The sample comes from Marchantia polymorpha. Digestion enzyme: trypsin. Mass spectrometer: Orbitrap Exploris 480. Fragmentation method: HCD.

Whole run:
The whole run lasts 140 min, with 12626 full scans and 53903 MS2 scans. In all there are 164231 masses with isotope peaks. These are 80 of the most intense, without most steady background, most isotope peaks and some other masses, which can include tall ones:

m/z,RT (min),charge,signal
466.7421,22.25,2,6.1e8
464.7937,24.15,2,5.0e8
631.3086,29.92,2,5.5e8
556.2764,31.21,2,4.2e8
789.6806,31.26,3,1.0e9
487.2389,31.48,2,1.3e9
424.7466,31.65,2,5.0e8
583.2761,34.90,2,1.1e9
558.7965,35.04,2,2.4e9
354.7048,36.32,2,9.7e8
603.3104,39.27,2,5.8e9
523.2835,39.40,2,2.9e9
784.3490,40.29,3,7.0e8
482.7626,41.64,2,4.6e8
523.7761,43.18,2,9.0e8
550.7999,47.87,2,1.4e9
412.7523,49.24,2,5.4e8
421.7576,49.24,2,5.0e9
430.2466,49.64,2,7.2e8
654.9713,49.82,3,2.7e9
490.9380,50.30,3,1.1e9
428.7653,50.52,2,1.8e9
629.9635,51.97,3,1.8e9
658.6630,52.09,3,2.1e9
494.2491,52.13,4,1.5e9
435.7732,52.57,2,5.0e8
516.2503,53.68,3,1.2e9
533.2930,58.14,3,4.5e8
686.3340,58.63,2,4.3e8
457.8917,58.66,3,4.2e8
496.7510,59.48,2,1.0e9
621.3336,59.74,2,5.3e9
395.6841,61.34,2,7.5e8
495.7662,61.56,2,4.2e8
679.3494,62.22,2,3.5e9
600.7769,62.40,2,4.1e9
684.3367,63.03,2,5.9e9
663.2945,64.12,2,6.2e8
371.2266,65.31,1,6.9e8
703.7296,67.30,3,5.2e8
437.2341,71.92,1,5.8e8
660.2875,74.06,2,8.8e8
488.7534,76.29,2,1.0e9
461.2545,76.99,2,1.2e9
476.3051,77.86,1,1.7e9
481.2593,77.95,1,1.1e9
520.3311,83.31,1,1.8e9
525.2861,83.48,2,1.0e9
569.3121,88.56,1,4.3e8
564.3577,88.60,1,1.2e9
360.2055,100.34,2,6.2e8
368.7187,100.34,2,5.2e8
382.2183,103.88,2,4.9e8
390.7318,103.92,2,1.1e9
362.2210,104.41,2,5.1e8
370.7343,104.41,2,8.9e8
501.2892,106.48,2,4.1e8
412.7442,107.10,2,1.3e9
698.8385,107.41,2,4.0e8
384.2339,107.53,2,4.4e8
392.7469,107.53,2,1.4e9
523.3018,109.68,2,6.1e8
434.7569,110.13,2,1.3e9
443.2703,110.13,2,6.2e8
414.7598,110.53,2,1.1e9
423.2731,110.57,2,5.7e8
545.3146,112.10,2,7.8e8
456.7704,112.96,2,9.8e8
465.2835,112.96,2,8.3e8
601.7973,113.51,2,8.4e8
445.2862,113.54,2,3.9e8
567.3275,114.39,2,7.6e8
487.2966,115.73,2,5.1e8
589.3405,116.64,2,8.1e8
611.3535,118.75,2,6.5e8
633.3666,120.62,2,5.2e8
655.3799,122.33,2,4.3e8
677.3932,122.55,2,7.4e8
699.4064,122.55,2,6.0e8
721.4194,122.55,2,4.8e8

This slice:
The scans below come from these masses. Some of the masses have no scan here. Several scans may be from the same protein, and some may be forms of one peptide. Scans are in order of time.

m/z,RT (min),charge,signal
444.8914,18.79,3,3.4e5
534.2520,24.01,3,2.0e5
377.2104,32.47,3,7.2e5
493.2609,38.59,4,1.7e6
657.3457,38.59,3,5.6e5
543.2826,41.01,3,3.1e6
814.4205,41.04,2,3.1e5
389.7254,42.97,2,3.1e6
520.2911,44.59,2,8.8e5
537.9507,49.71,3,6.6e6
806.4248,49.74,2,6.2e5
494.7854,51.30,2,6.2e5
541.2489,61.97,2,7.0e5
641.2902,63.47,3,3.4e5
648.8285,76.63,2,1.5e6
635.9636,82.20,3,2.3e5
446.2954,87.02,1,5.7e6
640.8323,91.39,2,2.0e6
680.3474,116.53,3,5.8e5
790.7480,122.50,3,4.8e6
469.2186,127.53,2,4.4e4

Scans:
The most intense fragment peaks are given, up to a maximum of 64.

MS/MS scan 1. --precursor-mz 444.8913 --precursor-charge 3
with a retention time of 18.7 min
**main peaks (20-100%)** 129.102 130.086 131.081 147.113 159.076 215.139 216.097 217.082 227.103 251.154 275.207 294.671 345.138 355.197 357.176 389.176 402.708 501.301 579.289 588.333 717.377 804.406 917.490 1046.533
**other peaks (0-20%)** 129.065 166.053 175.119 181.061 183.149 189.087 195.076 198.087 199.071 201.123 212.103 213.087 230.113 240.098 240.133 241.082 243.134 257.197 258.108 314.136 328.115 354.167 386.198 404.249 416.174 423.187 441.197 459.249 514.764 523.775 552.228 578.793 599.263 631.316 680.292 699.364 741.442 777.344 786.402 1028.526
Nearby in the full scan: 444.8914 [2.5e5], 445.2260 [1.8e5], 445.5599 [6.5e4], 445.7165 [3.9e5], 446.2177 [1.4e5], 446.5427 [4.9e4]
Fragment ions:
- 129.102: y1-H2O
- 130.086: y1-NH3
- 131.081: a2
- 147.113: y1
- 159.076: b2
- 189.087: internal-SE-CO
- 198.087: internal-SQ-H2O
- 199.071: internal-SE-H2O
- 201.123: internal-LS
- 215.139: internal-EL-CO
- 216.097: internal-SQ
- 217.082: internal-SE
- 227.103: internal-PE
- 230.113: internal-QE-CO
- 240.098: internal-QE-H2O
- 243.134: internal-EL
- 251.154: y4 2+
- 257.197: y2-H2O
- 258.108: internal-QE
- 275.207: y2
- 294.671: y5 2+
- 314.136: internal-ESP
- 345.138: internal-SQE
- 355.197: internal-PEK
- 402.708: y7 2+
- 404.249: y3
- 416.174: b4
- 459.249: y8 2+
- 501.301: y4
- 514.764: y9-H2O 2+
- 523.775: y9 2+
- 578.793: y10-H2O 2+
- 579.289: y10-NH3 2+
- 588.333: y5
- 599.263: b6-NH3
- 631.316: y11 2+
- 699.364: y6-H2O
- 717.377: y6
- 786.402: y7-H2O
- 804.406: y7
- 917.490: y8
- 1028.526: y9-H2O
- 1046.533: y9
Candidates, best first: {"ASQELSESPEKK": "99%"}
Protein: Uncharacterized protein (AXG93_4242s1190, A0A176VVQ8)

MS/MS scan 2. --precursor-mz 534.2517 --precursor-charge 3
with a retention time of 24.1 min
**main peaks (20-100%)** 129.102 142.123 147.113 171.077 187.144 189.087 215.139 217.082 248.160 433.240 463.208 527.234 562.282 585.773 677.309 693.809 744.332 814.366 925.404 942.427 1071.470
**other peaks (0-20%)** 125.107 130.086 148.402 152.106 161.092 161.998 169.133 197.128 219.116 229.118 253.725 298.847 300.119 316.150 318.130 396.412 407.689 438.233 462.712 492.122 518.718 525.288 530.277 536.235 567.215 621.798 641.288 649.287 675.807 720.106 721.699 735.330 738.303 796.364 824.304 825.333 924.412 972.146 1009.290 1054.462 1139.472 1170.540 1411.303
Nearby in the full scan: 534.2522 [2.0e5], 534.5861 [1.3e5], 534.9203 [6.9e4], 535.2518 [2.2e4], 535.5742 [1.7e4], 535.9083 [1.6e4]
Fragment ions:
- 129.102: y1-H2O
- 130.086: y1-NH3
- 147.113: y1
- 161.092: internal-TS-CO
- 171.077: internal-TS-H2O
- 187.144: a2
- 189.087: internal-TS
- 197.128: b2-H2O
- 215.139: b2
- 217.082: internal-SE
- 229.118: internal-EV
- 248.160: y2
- 300.119: internal-TSE-H2O
- 316.150: internal-SEV
- 318.130: internal-TSE
- 407.689: y7 2+
- 433.240: y4
- 462.712: y8-H2O 2+
- 463.208: y8-NH3 2+
- 527.234: y9-H2O 2+
- 530.277: b5
- 536.235: y9 2+
- 562.282: y5
- 585.773: y10 2+
- 641.288: y11-H2O 2+
- 677.309: y6
- 693.809: y12 2+
- 735.330: y13-H2O 2+
- 744.332: y13 2+
- 796.364: y7-H2O
- 814.366: y7
- 924.412: y8-H2O
- 925.404: y8-NH3
- 942.427: y8
- 1071.470: y9
- 1170.540: y10
Candidates, best first: {"LTSEVEQHDEGQTK": "99%"}
Protein: Uncharacterized protein (AXG93_1154s1320, A0A176WRB7)

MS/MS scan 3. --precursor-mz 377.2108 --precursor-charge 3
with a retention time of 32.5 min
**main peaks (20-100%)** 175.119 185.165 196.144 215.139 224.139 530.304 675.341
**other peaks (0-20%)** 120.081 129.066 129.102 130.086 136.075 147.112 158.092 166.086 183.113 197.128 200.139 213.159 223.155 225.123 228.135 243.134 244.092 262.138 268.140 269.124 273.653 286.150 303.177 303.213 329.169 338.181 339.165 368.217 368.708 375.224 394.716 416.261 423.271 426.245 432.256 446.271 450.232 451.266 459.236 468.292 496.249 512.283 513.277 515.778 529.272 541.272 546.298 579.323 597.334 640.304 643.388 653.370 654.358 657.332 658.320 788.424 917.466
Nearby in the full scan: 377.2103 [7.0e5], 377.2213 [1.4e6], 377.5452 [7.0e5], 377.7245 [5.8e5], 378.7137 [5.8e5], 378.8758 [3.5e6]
Fragment ions:
- 158.092: y1-NH3
- 175.119: y1
- 185.165: a2
- 213.159: b2
- 273.653: y4 2+
- 303.213: y2
- 329.169: y5-H2O 2+
- 394.716: y6 2+
- 432.256: y3
- 450.232: y7-H2O 2+
- 459.236: y7 2+
- 515.778: y8 2+
- 529.272: y4-NH3
- 546.298: y4
- 657.332: y5-H2O
- 658.320: y5-NH3
- 675.341: y5
- 788.424: y6
- 917.466: y7
Candidates, best first: {"VLEIENEKR": "99%"}
Protein: alpha-amylase (AXG93_868s1480, A0A176VK92)

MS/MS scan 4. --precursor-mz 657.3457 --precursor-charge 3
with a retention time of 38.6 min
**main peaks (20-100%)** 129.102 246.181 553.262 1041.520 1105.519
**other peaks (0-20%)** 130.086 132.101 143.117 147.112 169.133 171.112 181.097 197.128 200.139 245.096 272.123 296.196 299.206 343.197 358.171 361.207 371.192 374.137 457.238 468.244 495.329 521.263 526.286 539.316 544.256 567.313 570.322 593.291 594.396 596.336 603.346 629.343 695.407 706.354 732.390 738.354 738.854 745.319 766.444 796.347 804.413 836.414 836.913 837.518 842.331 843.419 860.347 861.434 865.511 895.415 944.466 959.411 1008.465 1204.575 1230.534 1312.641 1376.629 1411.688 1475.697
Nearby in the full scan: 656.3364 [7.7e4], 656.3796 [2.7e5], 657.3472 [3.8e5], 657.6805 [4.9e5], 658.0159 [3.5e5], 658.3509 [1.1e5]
Fragment ions:
- 129.102: y1-H2O
- 130.086: y1-NH3
- 143.117: a2
- 147.112: y1
- 171.112: b2
- 246.181: y2
- 272.123: internal-VGD
- 296.196: internal-PVV
- 299.206: b3
- 343.197: y3-H2O
- 358.171: internal-GGKD
- 361.207: y3
- 371.192: internal-VVGD
- 374.137: internal-PM(ox)E
- 468.244: internal-PVVGD
- 495.329: b5
- 521.263: y10-CH4SO 2+
- 544.256: y10-H2O 2+
- 553.262: y10 2+
- 567.313: internal-PVVGDV
- 594.396: b6
- 603.346: y6
- 706.354: y14-CH4SO 2+
- 732.390: y7
- 738.354: y14 2+
- 738.854: y14 2+ isotope
- 766.444: b8
- 804.413: y16-CH4SO 2+
- 836.414: y16 2+
- 836.913: y16 2+ isotope
- 837.518: a9
- 843.419: y8-H2O
- 861.434: y8
- 865.511: b9
- 944.466: y9-CH4SO
- 1008.465: y9
- 1041.520: y10-CH4SO
- 1105.519: y10
- 1204.575: y11
- 1312.641: y13-CH4SO
- 1376.629: y13
- 1475.697: y14
Candidates, best first: {"VAKPVVGDVPM(ox)EEGGKDVK": "99%"}
Protein: aspartate--tRNA ligase (Mp_4g09670, A0AAF6B867)

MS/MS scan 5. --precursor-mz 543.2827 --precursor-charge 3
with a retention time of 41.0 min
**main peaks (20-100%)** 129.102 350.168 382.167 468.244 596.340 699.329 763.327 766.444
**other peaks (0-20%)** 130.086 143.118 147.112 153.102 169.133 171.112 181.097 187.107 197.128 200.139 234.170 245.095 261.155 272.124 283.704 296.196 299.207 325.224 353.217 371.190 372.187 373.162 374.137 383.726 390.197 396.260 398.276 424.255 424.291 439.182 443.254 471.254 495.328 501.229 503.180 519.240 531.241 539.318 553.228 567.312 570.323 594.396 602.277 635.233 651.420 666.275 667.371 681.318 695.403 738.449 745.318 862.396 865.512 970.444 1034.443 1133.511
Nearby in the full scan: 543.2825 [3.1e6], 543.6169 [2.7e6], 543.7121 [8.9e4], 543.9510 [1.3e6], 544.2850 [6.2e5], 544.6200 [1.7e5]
Relative to scan 4, the neutral mass is about 342.19 Da lighter. The peaks in common include scan 4's b2, b3, b5, b6, b8, b9 and y1. Shifted by that mass: scan 4's y6 to 261.155 (y3 here), y7 to 390.197 (y4 here), y8 to 519.240 (y5 here), y9 to 666.275 (y6 here), y10 to 763.327 (y7 here).
Fragment ions:
- 129.102: y1-H2O
- 130.086: y1-NH3
- 143.118: a2
- 147.112: y1
- 153.102: b2-H2O
- 169.133: internal-PV-CO
- 171.112: b2
- 187.107: y2-NH3
- 197.128: internal-PV
- 200.139: internal-AK
- 245.095: internal-PM(ox)
- 261.155: y3
- 272.124: internal-VGD
- 296.196: internal-PVV
- 299.207: b3
- 325.224: internal-KPV
- 350.168: y7-CH4SO 2+
- 353.217: internal-PVVG
- 371.190: internal-VVGD
- 372.187: y4-H2O
- 373.162: y7-H2O 2+
- 374.137: internal-PM(ox)E
- 382.167: y7 2+
- 383.726: b8 2+
- 390.197: y4
- 396.260: b4
- 424.255: b9-H2O 2+
- 424.291: internal-KPVV
- 468.244: internal-PVVGD
- 495.328: b5
- 501.229: y5-H2O
- 503.180: internal-PM(ox)EE
- 519.240: y5
- 567.312: internal-PVVGDV
- 594.396: b6
- 602.277: y6-CH4SO
- 651.420: b7
- 666.275: y6
- 699.329: y7-CH4SO
- 738.449: a8
- 745.318: y7-H2O
- 763.327: y7
- 766.444: b8
- 862.396: y8
- 865.512: b9
- 970.444: y10-CH4SO
- 1034.443: y10
- 1133.511: y11
Candidates, best first: {"VAKPVVGDVPM(ox)EEGGK": "99%"}
Protein: aspartate--tRNA ligase (Mp_4g09670, A0AAF6B867)

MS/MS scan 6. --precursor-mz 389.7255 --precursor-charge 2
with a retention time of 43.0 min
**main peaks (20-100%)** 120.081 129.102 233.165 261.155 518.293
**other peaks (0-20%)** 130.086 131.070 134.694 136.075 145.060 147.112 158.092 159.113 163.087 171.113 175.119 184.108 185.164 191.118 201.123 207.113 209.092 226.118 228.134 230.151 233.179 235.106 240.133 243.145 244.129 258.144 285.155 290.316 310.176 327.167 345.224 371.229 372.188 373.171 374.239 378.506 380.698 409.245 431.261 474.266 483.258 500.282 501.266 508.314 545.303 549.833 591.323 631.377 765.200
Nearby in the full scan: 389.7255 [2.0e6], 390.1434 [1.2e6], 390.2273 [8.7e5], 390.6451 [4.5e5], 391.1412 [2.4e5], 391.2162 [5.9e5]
Fragment ions:
- 120.081: imm F
- 129.102: y1-H2O
- 130.086: y1-NH3
- 145.060: internal-SG
- 147.112: y1
- 171.113: internal-GL
- 201.123: internal-IS
- 228.134: internal-LN
- 233.165: a2
- 240.133: internal-ISG-H2O
- 243.145: y2-H2O
- 244.129: y2-NH3
- 258.144: internal-ISG
- 285.155: internal-GLN
- 371.229: internal-ISGL
- 372.188: internal-SGLN
- 374.239: y3
- 431.261: y4
- 500.282: b5-H2O
- 501.266: y5-NH3
- 518.293: b5
- 631.377: y6
Candidates, best first: {"FISGLNK": "99%"}
Protein: aspartate--tRNA ligase (Mp_4g09670, A0AAF6B867)

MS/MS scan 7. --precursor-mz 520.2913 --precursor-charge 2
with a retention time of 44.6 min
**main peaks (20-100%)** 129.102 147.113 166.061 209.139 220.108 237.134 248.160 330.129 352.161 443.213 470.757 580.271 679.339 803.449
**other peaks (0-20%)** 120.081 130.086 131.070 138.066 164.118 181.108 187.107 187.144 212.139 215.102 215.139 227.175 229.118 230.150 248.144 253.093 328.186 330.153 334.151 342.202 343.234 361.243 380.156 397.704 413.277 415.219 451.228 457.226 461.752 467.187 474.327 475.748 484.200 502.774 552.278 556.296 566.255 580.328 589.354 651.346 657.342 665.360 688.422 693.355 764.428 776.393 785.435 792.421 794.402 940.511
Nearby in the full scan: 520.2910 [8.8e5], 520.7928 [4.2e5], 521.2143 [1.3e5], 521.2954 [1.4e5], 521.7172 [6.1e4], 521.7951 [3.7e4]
Fragment ions:
- 129.102: y1-H2O
- 130.086: y1-NH3
- 147.113: y1
- 187.107: internal-DV-CO
- 187.144: internal-LT-CO
- 209.139: a2
- 215.102: internal-DV
- 215.139: internal-LT
- 227.175: internal-LL
- 229.118: internal-DL
- 230.150: y2-H2O
- 237.134: b2
- 248.160: y2
- 253.093: internal-HD
- 328.186: internal-VDL
- 330.129: internal-DVD
- 334.151: b3-H2O
- 342.202: internal-DLL
- 343.234: y3-H2O
- 352.161: b3
- 361.243: y3
- 443.213: internal-DVDL
- 451.228: b4
- 461.752: y8-H2O 2+
- 467.187: internal-HDVD
- 470.757: y8 2+
- 474.327: y4
- 566.255: b5
- 589.354: y5
- 651.346: a6
- 679.339: b6
- 688.422: y6
- 764.428: a7
- 785.435: y7-H2O
- 792.421: b7
- 803.449: y7
- 940.511: y8
Candidates, best first: {"VHDVDLLTK": "99%"}
Protein: aspartate--tRNA ligase (Mp_4g09670, A0AAF6B867)

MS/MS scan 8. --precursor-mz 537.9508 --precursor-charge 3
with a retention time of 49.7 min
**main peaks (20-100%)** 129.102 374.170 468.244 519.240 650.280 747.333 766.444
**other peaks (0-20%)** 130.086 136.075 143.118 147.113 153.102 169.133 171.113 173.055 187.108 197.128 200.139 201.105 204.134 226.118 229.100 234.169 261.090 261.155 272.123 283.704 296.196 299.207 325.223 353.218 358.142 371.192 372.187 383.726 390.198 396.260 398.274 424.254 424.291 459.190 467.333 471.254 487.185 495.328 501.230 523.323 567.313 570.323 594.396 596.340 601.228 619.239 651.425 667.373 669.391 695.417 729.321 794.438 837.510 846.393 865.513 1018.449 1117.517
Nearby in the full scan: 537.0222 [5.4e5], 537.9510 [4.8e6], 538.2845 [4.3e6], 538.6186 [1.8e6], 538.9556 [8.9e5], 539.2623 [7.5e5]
Against scan 5, this peptide measures about 16.00 Da lighter. Recurring here: that scan's b6, b8, b8 2+, b9, y1, y3, y4 and y5. Moved by the same mass, divided by the ion's charge: scan 5's y6 to 650.280, y7 to 747.333, y7 2+ to 374.170, y8 to 846.393, y10 to 1018.449.
Fragment ions:
- 129.102: y1-H2O
- 130.086: y1-NH3
- 143.118: a2
- 147.113: y1
- 153.102: b2-H2O
- 169.133: internal-PV-CO
- 171.113: b2
- 173.055: internal-GD
- 187.108: y2-NH3
- 197.128: internal-PV
- 200.139: internal-AK
- 201.105: internal-PM-CO
- 204.134: y2
- 229.100: internal-PM
- 261.090: internal-ME
- 261.155: y3
- 272.123: internal-VGD
- 296.196: internal-PVV
- 299.207: b3
- 325.223: internal-KPV
- 353.218: internal-PVVG
- 358.142: internal-PME
- 371.192: internal-VVGD
- 372.187: y4-H2O
- 374.170: y7 2+
- 383.726: b8 2+
- 390.198: y4
- 396.260: b4
- 424.254: b9-H2O 2+
- 424.291: internal-KPVV
- 467.333: a5
- 468.244: internal-PVVGD
- 487.185: internal-PMEE
- 495.328: b5
- 501.230: y5-H2O
- 519.240: y5
- 567.313: internal-PVVGDV
- 594.396: b6
- 601.228: internal-PMEEGG
- 650.280: y6
- 729.321: y7-H2O
- 747.333: y7
- 766.444: b8
- 846.393: y8
- 865.513: b9
- 1018.449: y10
- 1117.517: y11
Candidates, best first: {"VAKPVVGDVPMEEGGK": "99%"}
Protein: aspartate--tRNA ligase (Mp_4g09670, A0AAF6B867)

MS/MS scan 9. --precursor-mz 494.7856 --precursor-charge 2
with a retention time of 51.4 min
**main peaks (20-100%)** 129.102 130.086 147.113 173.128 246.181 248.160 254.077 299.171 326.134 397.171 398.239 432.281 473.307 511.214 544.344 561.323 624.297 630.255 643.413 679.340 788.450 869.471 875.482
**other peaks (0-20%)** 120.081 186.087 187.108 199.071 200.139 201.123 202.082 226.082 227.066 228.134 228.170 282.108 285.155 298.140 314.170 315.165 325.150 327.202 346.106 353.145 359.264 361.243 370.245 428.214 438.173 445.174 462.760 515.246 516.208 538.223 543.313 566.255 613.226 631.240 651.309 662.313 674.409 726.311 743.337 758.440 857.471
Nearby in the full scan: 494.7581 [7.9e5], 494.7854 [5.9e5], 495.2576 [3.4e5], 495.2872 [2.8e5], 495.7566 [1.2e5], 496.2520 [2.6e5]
Fragment ions:
- 129.102: y1-H2O
- 130.086: y1-NH3
- 147.113: y1
- 173.128: a2
- 201.123: b2
- 248.160: y2
- 298.140: b3-NH3
- 314.170: internal-IEA
- 315.165: b3
- 361.243: y3
- 428.214: internal-NIEA
- 432.281: y4
- 543.313: y5-H2O
- 561.323: y5
- 674.409: y6
- 788.450: y7
- 857.471: y8-H2O
- 875.482: y8
Candidates, best first: {"LSNIEAITK": "99%"}
Protein: G domain-containing protein (AXG93_509s1460, A0A176WAI1)

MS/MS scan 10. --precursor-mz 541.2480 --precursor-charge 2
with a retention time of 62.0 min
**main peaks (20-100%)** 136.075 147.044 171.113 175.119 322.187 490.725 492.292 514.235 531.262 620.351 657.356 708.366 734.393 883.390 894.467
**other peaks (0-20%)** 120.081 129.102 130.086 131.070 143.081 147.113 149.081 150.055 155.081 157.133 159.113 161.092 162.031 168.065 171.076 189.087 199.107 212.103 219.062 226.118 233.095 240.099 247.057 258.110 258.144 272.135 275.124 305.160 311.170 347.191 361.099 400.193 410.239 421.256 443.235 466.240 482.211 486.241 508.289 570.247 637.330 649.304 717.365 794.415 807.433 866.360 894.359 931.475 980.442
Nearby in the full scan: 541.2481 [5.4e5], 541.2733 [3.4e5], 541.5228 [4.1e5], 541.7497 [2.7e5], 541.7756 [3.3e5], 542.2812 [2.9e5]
Fragment ions:
- 120.081: imm F
- 171.113: a2
- 175.119: y1
- 199.107: b2
- 219.062: internal-PC(mmts)-CO
- 247.057: internal-PC(mmts)
- 305.160: y2-NH3
- 322.187: y2
- 361.099: internal-PC(mmts)N
- 421.256: y3
- 482.211: y8-NH3 2+
- 490.725: y8 2+
- 492.292: y4
- 620.351: y5
- 717.365: y6-NH3
- 734.393: y6
- 866.360: y7-NH3
- 883.390: y7
- 980.442: y8
Candidates, best first: {"TPC(mmts)NQAVFR": "99%"}
Protein: aspartate--tRNA ligase (Mp_4g09670, A0AAF6B867)

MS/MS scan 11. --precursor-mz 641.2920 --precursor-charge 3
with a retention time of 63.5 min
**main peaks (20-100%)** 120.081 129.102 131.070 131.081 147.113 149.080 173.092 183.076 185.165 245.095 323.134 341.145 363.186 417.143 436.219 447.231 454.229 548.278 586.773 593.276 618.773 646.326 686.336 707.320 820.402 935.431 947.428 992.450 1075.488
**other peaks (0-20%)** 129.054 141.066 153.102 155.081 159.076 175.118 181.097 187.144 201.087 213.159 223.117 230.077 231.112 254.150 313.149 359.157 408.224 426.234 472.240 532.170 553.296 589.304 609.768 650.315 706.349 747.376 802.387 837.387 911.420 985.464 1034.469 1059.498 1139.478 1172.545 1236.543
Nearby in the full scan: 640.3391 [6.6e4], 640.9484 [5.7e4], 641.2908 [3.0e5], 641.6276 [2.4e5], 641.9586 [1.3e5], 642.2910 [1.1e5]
Fragment ions:
- 129.102: y1-H2O
- 131.081: internal-GT-CO
- 141.066: internal-GT-H2O
- 147.113: y1
- 159.076: internal-GT
- 173.092: a2
- 183.076: b2-H2O
- 185.165: internal-IV-CO
- 201.087: b2
- 213.159: internal-IV
- 245.095: internal-PM(ox)
- 341.145: b4-H2O
- 359.157: b4
- 363.186: y3
- 417.143: internal-DPM(ox)G
- 454.229: b5-H2O
- 472.240: b5
- 553.296: b6-H2O
- 586.773: y11-CH4SO 2+
- 593.276: y5
- 609.768: y11-H2O 2+
- 618.773: y11 2+
- 686.336: b7
- 707.320: y6
- 802.387: y7-H2O
- 820.402: y7
- 935.431: y8
- 992.450: y9
- 1075.488: y10-CH4SO
- 1139.478: y10
- 1172.545: y11-CH4SO
- 1236.543: y11
Candidates, best first: {"EAGTIVDPM(ox)GDLNTESEK": "99%"}
Protein: aspartate--tRNA ligase (Mp_4g09670, A0AAF6B867)

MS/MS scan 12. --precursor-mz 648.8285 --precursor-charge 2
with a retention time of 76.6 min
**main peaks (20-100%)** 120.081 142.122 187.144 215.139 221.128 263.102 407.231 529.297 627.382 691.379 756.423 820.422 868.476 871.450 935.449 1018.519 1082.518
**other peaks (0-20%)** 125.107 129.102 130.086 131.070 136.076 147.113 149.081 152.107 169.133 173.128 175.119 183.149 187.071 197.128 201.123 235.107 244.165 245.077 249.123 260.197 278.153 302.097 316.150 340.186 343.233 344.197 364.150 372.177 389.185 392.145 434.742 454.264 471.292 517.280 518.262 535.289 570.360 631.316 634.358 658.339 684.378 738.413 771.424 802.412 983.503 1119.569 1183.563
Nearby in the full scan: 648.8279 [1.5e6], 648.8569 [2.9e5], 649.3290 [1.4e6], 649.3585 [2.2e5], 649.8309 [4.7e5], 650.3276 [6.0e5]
Fragment ions:
- 120.081: imm F
- 129.102: y1-H2O
- 130.086: y1-NH3
- 147.113: y1
- 187.071: internal-EG
- 187.144: a2
- 197.128: b2-H2O
- 215.139: b2
- 221.128: internal-TF-CO
- 235.107: internal-FD-CO
- 245.077: internal-DE
- 249.123: internal-TF
- 260.197: y2
- 263.102: internal-FD
- 302.097: internal-DEG
- 343.233: y3-CH4SO
- 344.197: b3-H2O
- 364.150: internal-TFD
- 389.185: internal-QM(ox)L
- 392.145: internal-FDE
- 407.231: y3
- 471.292: y4-CH4SO
- 517.280: y4-H2O
- 518.262: y4-NH3
- 535.289: y4
- 570.360: y5-CH4SO
- 627.382: y6-CH4SO
- 634.358: y5
- 691.379: y6
- 756.423: y7-CH4SO
- 802.412: y7-H2O
- 820.422: y7
- 871.450: y8-CH4SO
- 935.449: y8
- 1018.519: y9-CH4SO
- 1082.518: y9
- 1119.569: y10-CH4SO
- 1183.563: y10
Candidates, best first: {"LTFDEGVQM(ox)LK": "99%"}
Protein: aspartate--tRNA ligase (Mp_4g09670, A0AAF6B867)

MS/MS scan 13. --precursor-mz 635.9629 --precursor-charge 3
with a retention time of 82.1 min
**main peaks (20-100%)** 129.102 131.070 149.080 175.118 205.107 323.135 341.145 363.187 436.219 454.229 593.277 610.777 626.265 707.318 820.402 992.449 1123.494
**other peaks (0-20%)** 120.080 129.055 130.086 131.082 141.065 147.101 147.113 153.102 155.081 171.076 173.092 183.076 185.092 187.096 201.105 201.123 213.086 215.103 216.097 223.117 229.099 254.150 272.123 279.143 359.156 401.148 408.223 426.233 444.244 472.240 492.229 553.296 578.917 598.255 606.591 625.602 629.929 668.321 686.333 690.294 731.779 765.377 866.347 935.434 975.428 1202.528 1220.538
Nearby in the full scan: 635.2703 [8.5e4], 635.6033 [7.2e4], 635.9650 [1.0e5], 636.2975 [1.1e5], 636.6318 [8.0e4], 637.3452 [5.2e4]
Relative to scan 11, the neutral mass is about 15.99 Da lighter. Shared peaks include scan 11's b7, y1, y3, y5, y6, y7, y8 and y9. Moved by the same mass, divided by the ion's charge: scan 11's y10 to 1123.494, y11 to 1220.538, y11 2+ to 610.777.
Fragment ions:
- 129.102: y1-H2O
- 130.086: y1-NH3
- 147.113: y1
- 173.092: a2
- 183.076: b2-H2O
- 185.092: internal-DP-CO
- 201.105: internal-PM-CO
- 213.086: internal-DP
- 215.103: internal-VD
- 216.097: internal-NT
- 229.099: internal-PM
- 341.145: b4-H2O
- 359.156: b4
- 363.187: y3
- 401.148: internal-DPMG
- 444.244: a5
- 454.229: b5-H2O
- 472.240: b5
- 492.229: y4
- 553.296: b6-H2O
- 593.277: y5
- 610.777: y11 2+
- 668.321: b7-H2O
- 686.333: b7
- 690.294: y6-NH3
- 707.318: y6
- 765.377: b8-H2O
- 820.402: y7
- 935.434: y8
- 975.428: y9-NH3
- 992.449: y9
- 1123.494: y10
- 1202.528: y11-H2O
- 1220.538: y11
Candidates, best first: {"EAGTIVDPMGDLNTESEK": "99%"}
Protein: aspartate--tRNA ligase (Mp_4g09670, A0AAF6B867)

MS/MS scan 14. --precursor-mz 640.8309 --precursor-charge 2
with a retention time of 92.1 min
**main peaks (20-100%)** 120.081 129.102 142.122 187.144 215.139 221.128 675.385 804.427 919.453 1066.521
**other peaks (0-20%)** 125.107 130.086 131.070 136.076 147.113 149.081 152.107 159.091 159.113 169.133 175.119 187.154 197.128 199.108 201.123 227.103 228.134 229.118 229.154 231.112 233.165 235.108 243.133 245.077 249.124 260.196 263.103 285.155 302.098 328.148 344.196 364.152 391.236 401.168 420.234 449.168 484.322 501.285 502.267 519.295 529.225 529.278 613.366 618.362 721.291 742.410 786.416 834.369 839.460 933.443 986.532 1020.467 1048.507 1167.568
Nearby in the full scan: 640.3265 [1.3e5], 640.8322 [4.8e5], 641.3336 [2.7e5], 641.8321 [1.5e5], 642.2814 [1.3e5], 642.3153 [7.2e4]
Relative to scan 12, this peptide measures about 16.00 Da lighter. Recurring here: scan 12's b2, y1 and y2. Moved by the same mass: scan 12's y3 to 391.236, y4 to 519.295, y5 to 618.362, y6 to 675.385, y7 to 804.427.
Fragment ions:
- 120.081: imm F
- 129.102: y1-H2O
- 130.086: y1-NH3
- 147.113: y1
- 187.144: a2
- 197.128: b2-H2O
- 215.139: b2
- 221.128: internal-TF-CO
- 228.134: internal-VQ
- 231.112: internal-TF-H2O
- 235.108: internal-FD-CO
- 245.077: internal-DE
- 249.124: internal-TF
- 260.196: y2
- 263.103: internal-FD
- 285.155: internal-GVQ
- 302.098: internal-DEG
- 344.196: b3-H2O
- 364.152: internal-TFD
- 391.236: y3
- 401.168: internal-DEGV
- 449.168: internal-FDEG
- 501.285: y4-H2O
- 502.267: y4-NH3
- 519.295: y4
- 618.362: y5
- 675.385: y6
- 786.416: y7-H2O
- 804.427: y7
- 919.453: y8
- 1048.507: y9-H2O
- 1066.521: y9
- 1167.568: y10
Candidates, best first: {"LTFDEGVQMLK": "99%"}
Protein: aspartate--tRNA ligase (Mp_4g09670, A0AAF6B867)

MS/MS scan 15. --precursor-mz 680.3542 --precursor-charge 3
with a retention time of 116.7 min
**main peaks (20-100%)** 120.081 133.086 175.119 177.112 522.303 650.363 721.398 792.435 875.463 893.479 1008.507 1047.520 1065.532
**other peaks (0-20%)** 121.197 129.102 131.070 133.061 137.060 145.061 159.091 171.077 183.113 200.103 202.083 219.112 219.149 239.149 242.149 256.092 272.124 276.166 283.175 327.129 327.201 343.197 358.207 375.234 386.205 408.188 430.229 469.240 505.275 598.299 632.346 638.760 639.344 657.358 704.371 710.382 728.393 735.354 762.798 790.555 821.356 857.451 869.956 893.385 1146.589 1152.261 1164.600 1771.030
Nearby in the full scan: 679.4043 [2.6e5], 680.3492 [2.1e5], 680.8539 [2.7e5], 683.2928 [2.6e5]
Fragment ions:
- 120.081: imm F
- 145.061: internal-SG
- 175.119: y1
- 200.103: internal-AQ
- 202.083: internal-SGG
- 219.112: internal-AF
- 242.149: b3
- 272.124: internal-VGD
- 276.166: y2
- 343.197: b4
- 358.207: y3-NH3
- 375.234: y3
- 430.229: b5
- 469.240: b6-H2O
- 505.275: y4-NH3
- 522.303: y4
- 632.346: y5-H2O
- 639.344: b8-H2O
- 650.363: y5
- 657.358: b8
- 704.371: y6-NH3
- 710.382: b9-H2O
- 721.398: y6
- 728.393: b9
- 792.435: y7
- 857.451: b10-H2O
- 875.463: b10
- 893.479: y8
- 1008.507: y9
- 1047.520: y10-H2O
- 1065.532: y10
- 1164.600: y11
Candidates, best first: {"AGLTSGGLAFVGDTAAQFVTR": "99%"}
Protein: Uncharacterized protein (AXG93_4242s1190, A0A176VVQ8)

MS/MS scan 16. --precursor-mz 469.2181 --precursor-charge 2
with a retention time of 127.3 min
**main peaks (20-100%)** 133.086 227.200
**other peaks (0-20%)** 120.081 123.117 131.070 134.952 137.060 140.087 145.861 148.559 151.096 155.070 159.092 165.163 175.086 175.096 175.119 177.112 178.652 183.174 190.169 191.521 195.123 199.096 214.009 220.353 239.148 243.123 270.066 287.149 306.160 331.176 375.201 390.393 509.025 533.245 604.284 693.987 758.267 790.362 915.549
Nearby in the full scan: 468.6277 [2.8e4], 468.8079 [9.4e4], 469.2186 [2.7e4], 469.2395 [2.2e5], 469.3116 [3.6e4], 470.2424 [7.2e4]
Fragment ions: no assignments
Candidates, best first: unknown

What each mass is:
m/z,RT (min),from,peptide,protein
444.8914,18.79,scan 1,ASQELSESPEKK,Uncharacterized protein (A0A176VVQ8)
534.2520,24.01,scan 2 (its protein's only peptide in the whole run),LTSEVEQHDEGQTK,Uncharacterized protein (A0A176WRB7) (rests on one peptide)
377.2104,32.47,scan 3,VLEIENEKR,alpha-amylase (A0A176VK92)
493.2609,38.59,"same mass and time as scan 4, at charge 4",VAKPVVGDVPM(ox)EEGGKDVK,aspartate--tRNA ligase (A0AAF6B867)
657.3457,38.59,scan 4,VAKPVVGDVPM(ox)EEGGKDVK,aspartate--tRNA ligase (A0AAF6B867)
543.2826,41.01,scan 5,VAKPVVGDVPM(ox)EEGGK,aspartate--tRNA ligase (A0AAF6B867)
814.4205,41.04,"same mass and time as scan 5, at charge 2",VAKPVVGDVPM(ox)EEGGK,aspartate--tRNA ligase (A0AAF6B867)
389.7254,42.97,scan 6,FISGLNK,aspartate--tRNA ligase (A0AAF6B867)
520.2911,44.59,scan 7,VHDVDLLTK,aspartate--tRNA ligase (A0AAF6B867)
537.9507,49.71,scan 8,VAKPVVGDVPMEEGGK,aspartate--tRNA ligase (A0AAF6B867)
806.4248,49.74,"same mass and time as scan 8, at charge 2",VAKPVVGDVPMEEGGK,aspartate--tRNA ligase (A0AAF6B867)
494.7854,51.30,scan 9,LSNIEAITK,G domain-containing protein (A0A176WAI1)
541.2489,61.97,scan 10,TPC(mmts)NQAVFR,aspartate--tRNA ligase (A0AAF6B867)
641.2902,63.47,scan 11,EAGTIVDPM(ox)GDLNTESEK,aspartate--tRNA ligase (A0AAF6B867)
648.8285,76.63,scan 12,LTFDEGVQM(ox)LK,aspartate--tRNA ligase (A0AAF6B867)
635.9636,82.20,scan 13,EAGTIVDPMGDLNTESEK,aspartate--tRNA ligase (A0AAF6B867)
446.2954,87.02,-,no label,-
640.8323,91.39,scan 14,LTFDEGVQMLK,aspartate--tRNA ligase (A0AAF6B867)
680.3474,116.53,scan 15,AGLTSGGLAFVGDTAAQFVTR,Uncharacterized protein (A0A176VVQ8)
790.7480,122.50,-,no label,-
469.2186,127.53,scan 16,no label,-

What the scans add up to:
- Scans 1 and 15: 2 peptides of Uncharacterized protein (AXG93_4242s1190, A0A176VVQ8). These scans cover residues 56-76 and 82-93 of its 235 residues.
- Scans 4, 5, 6, 7, 8, 10, 11, 12, 13 and 14: 7 peptides of aspartate--tRNA ligase (Mp_4g09670, A0AAF6B867). These scans cover residues 6-24, 143-149, 232-240, 389-417 and 475-483 of its 544 residues.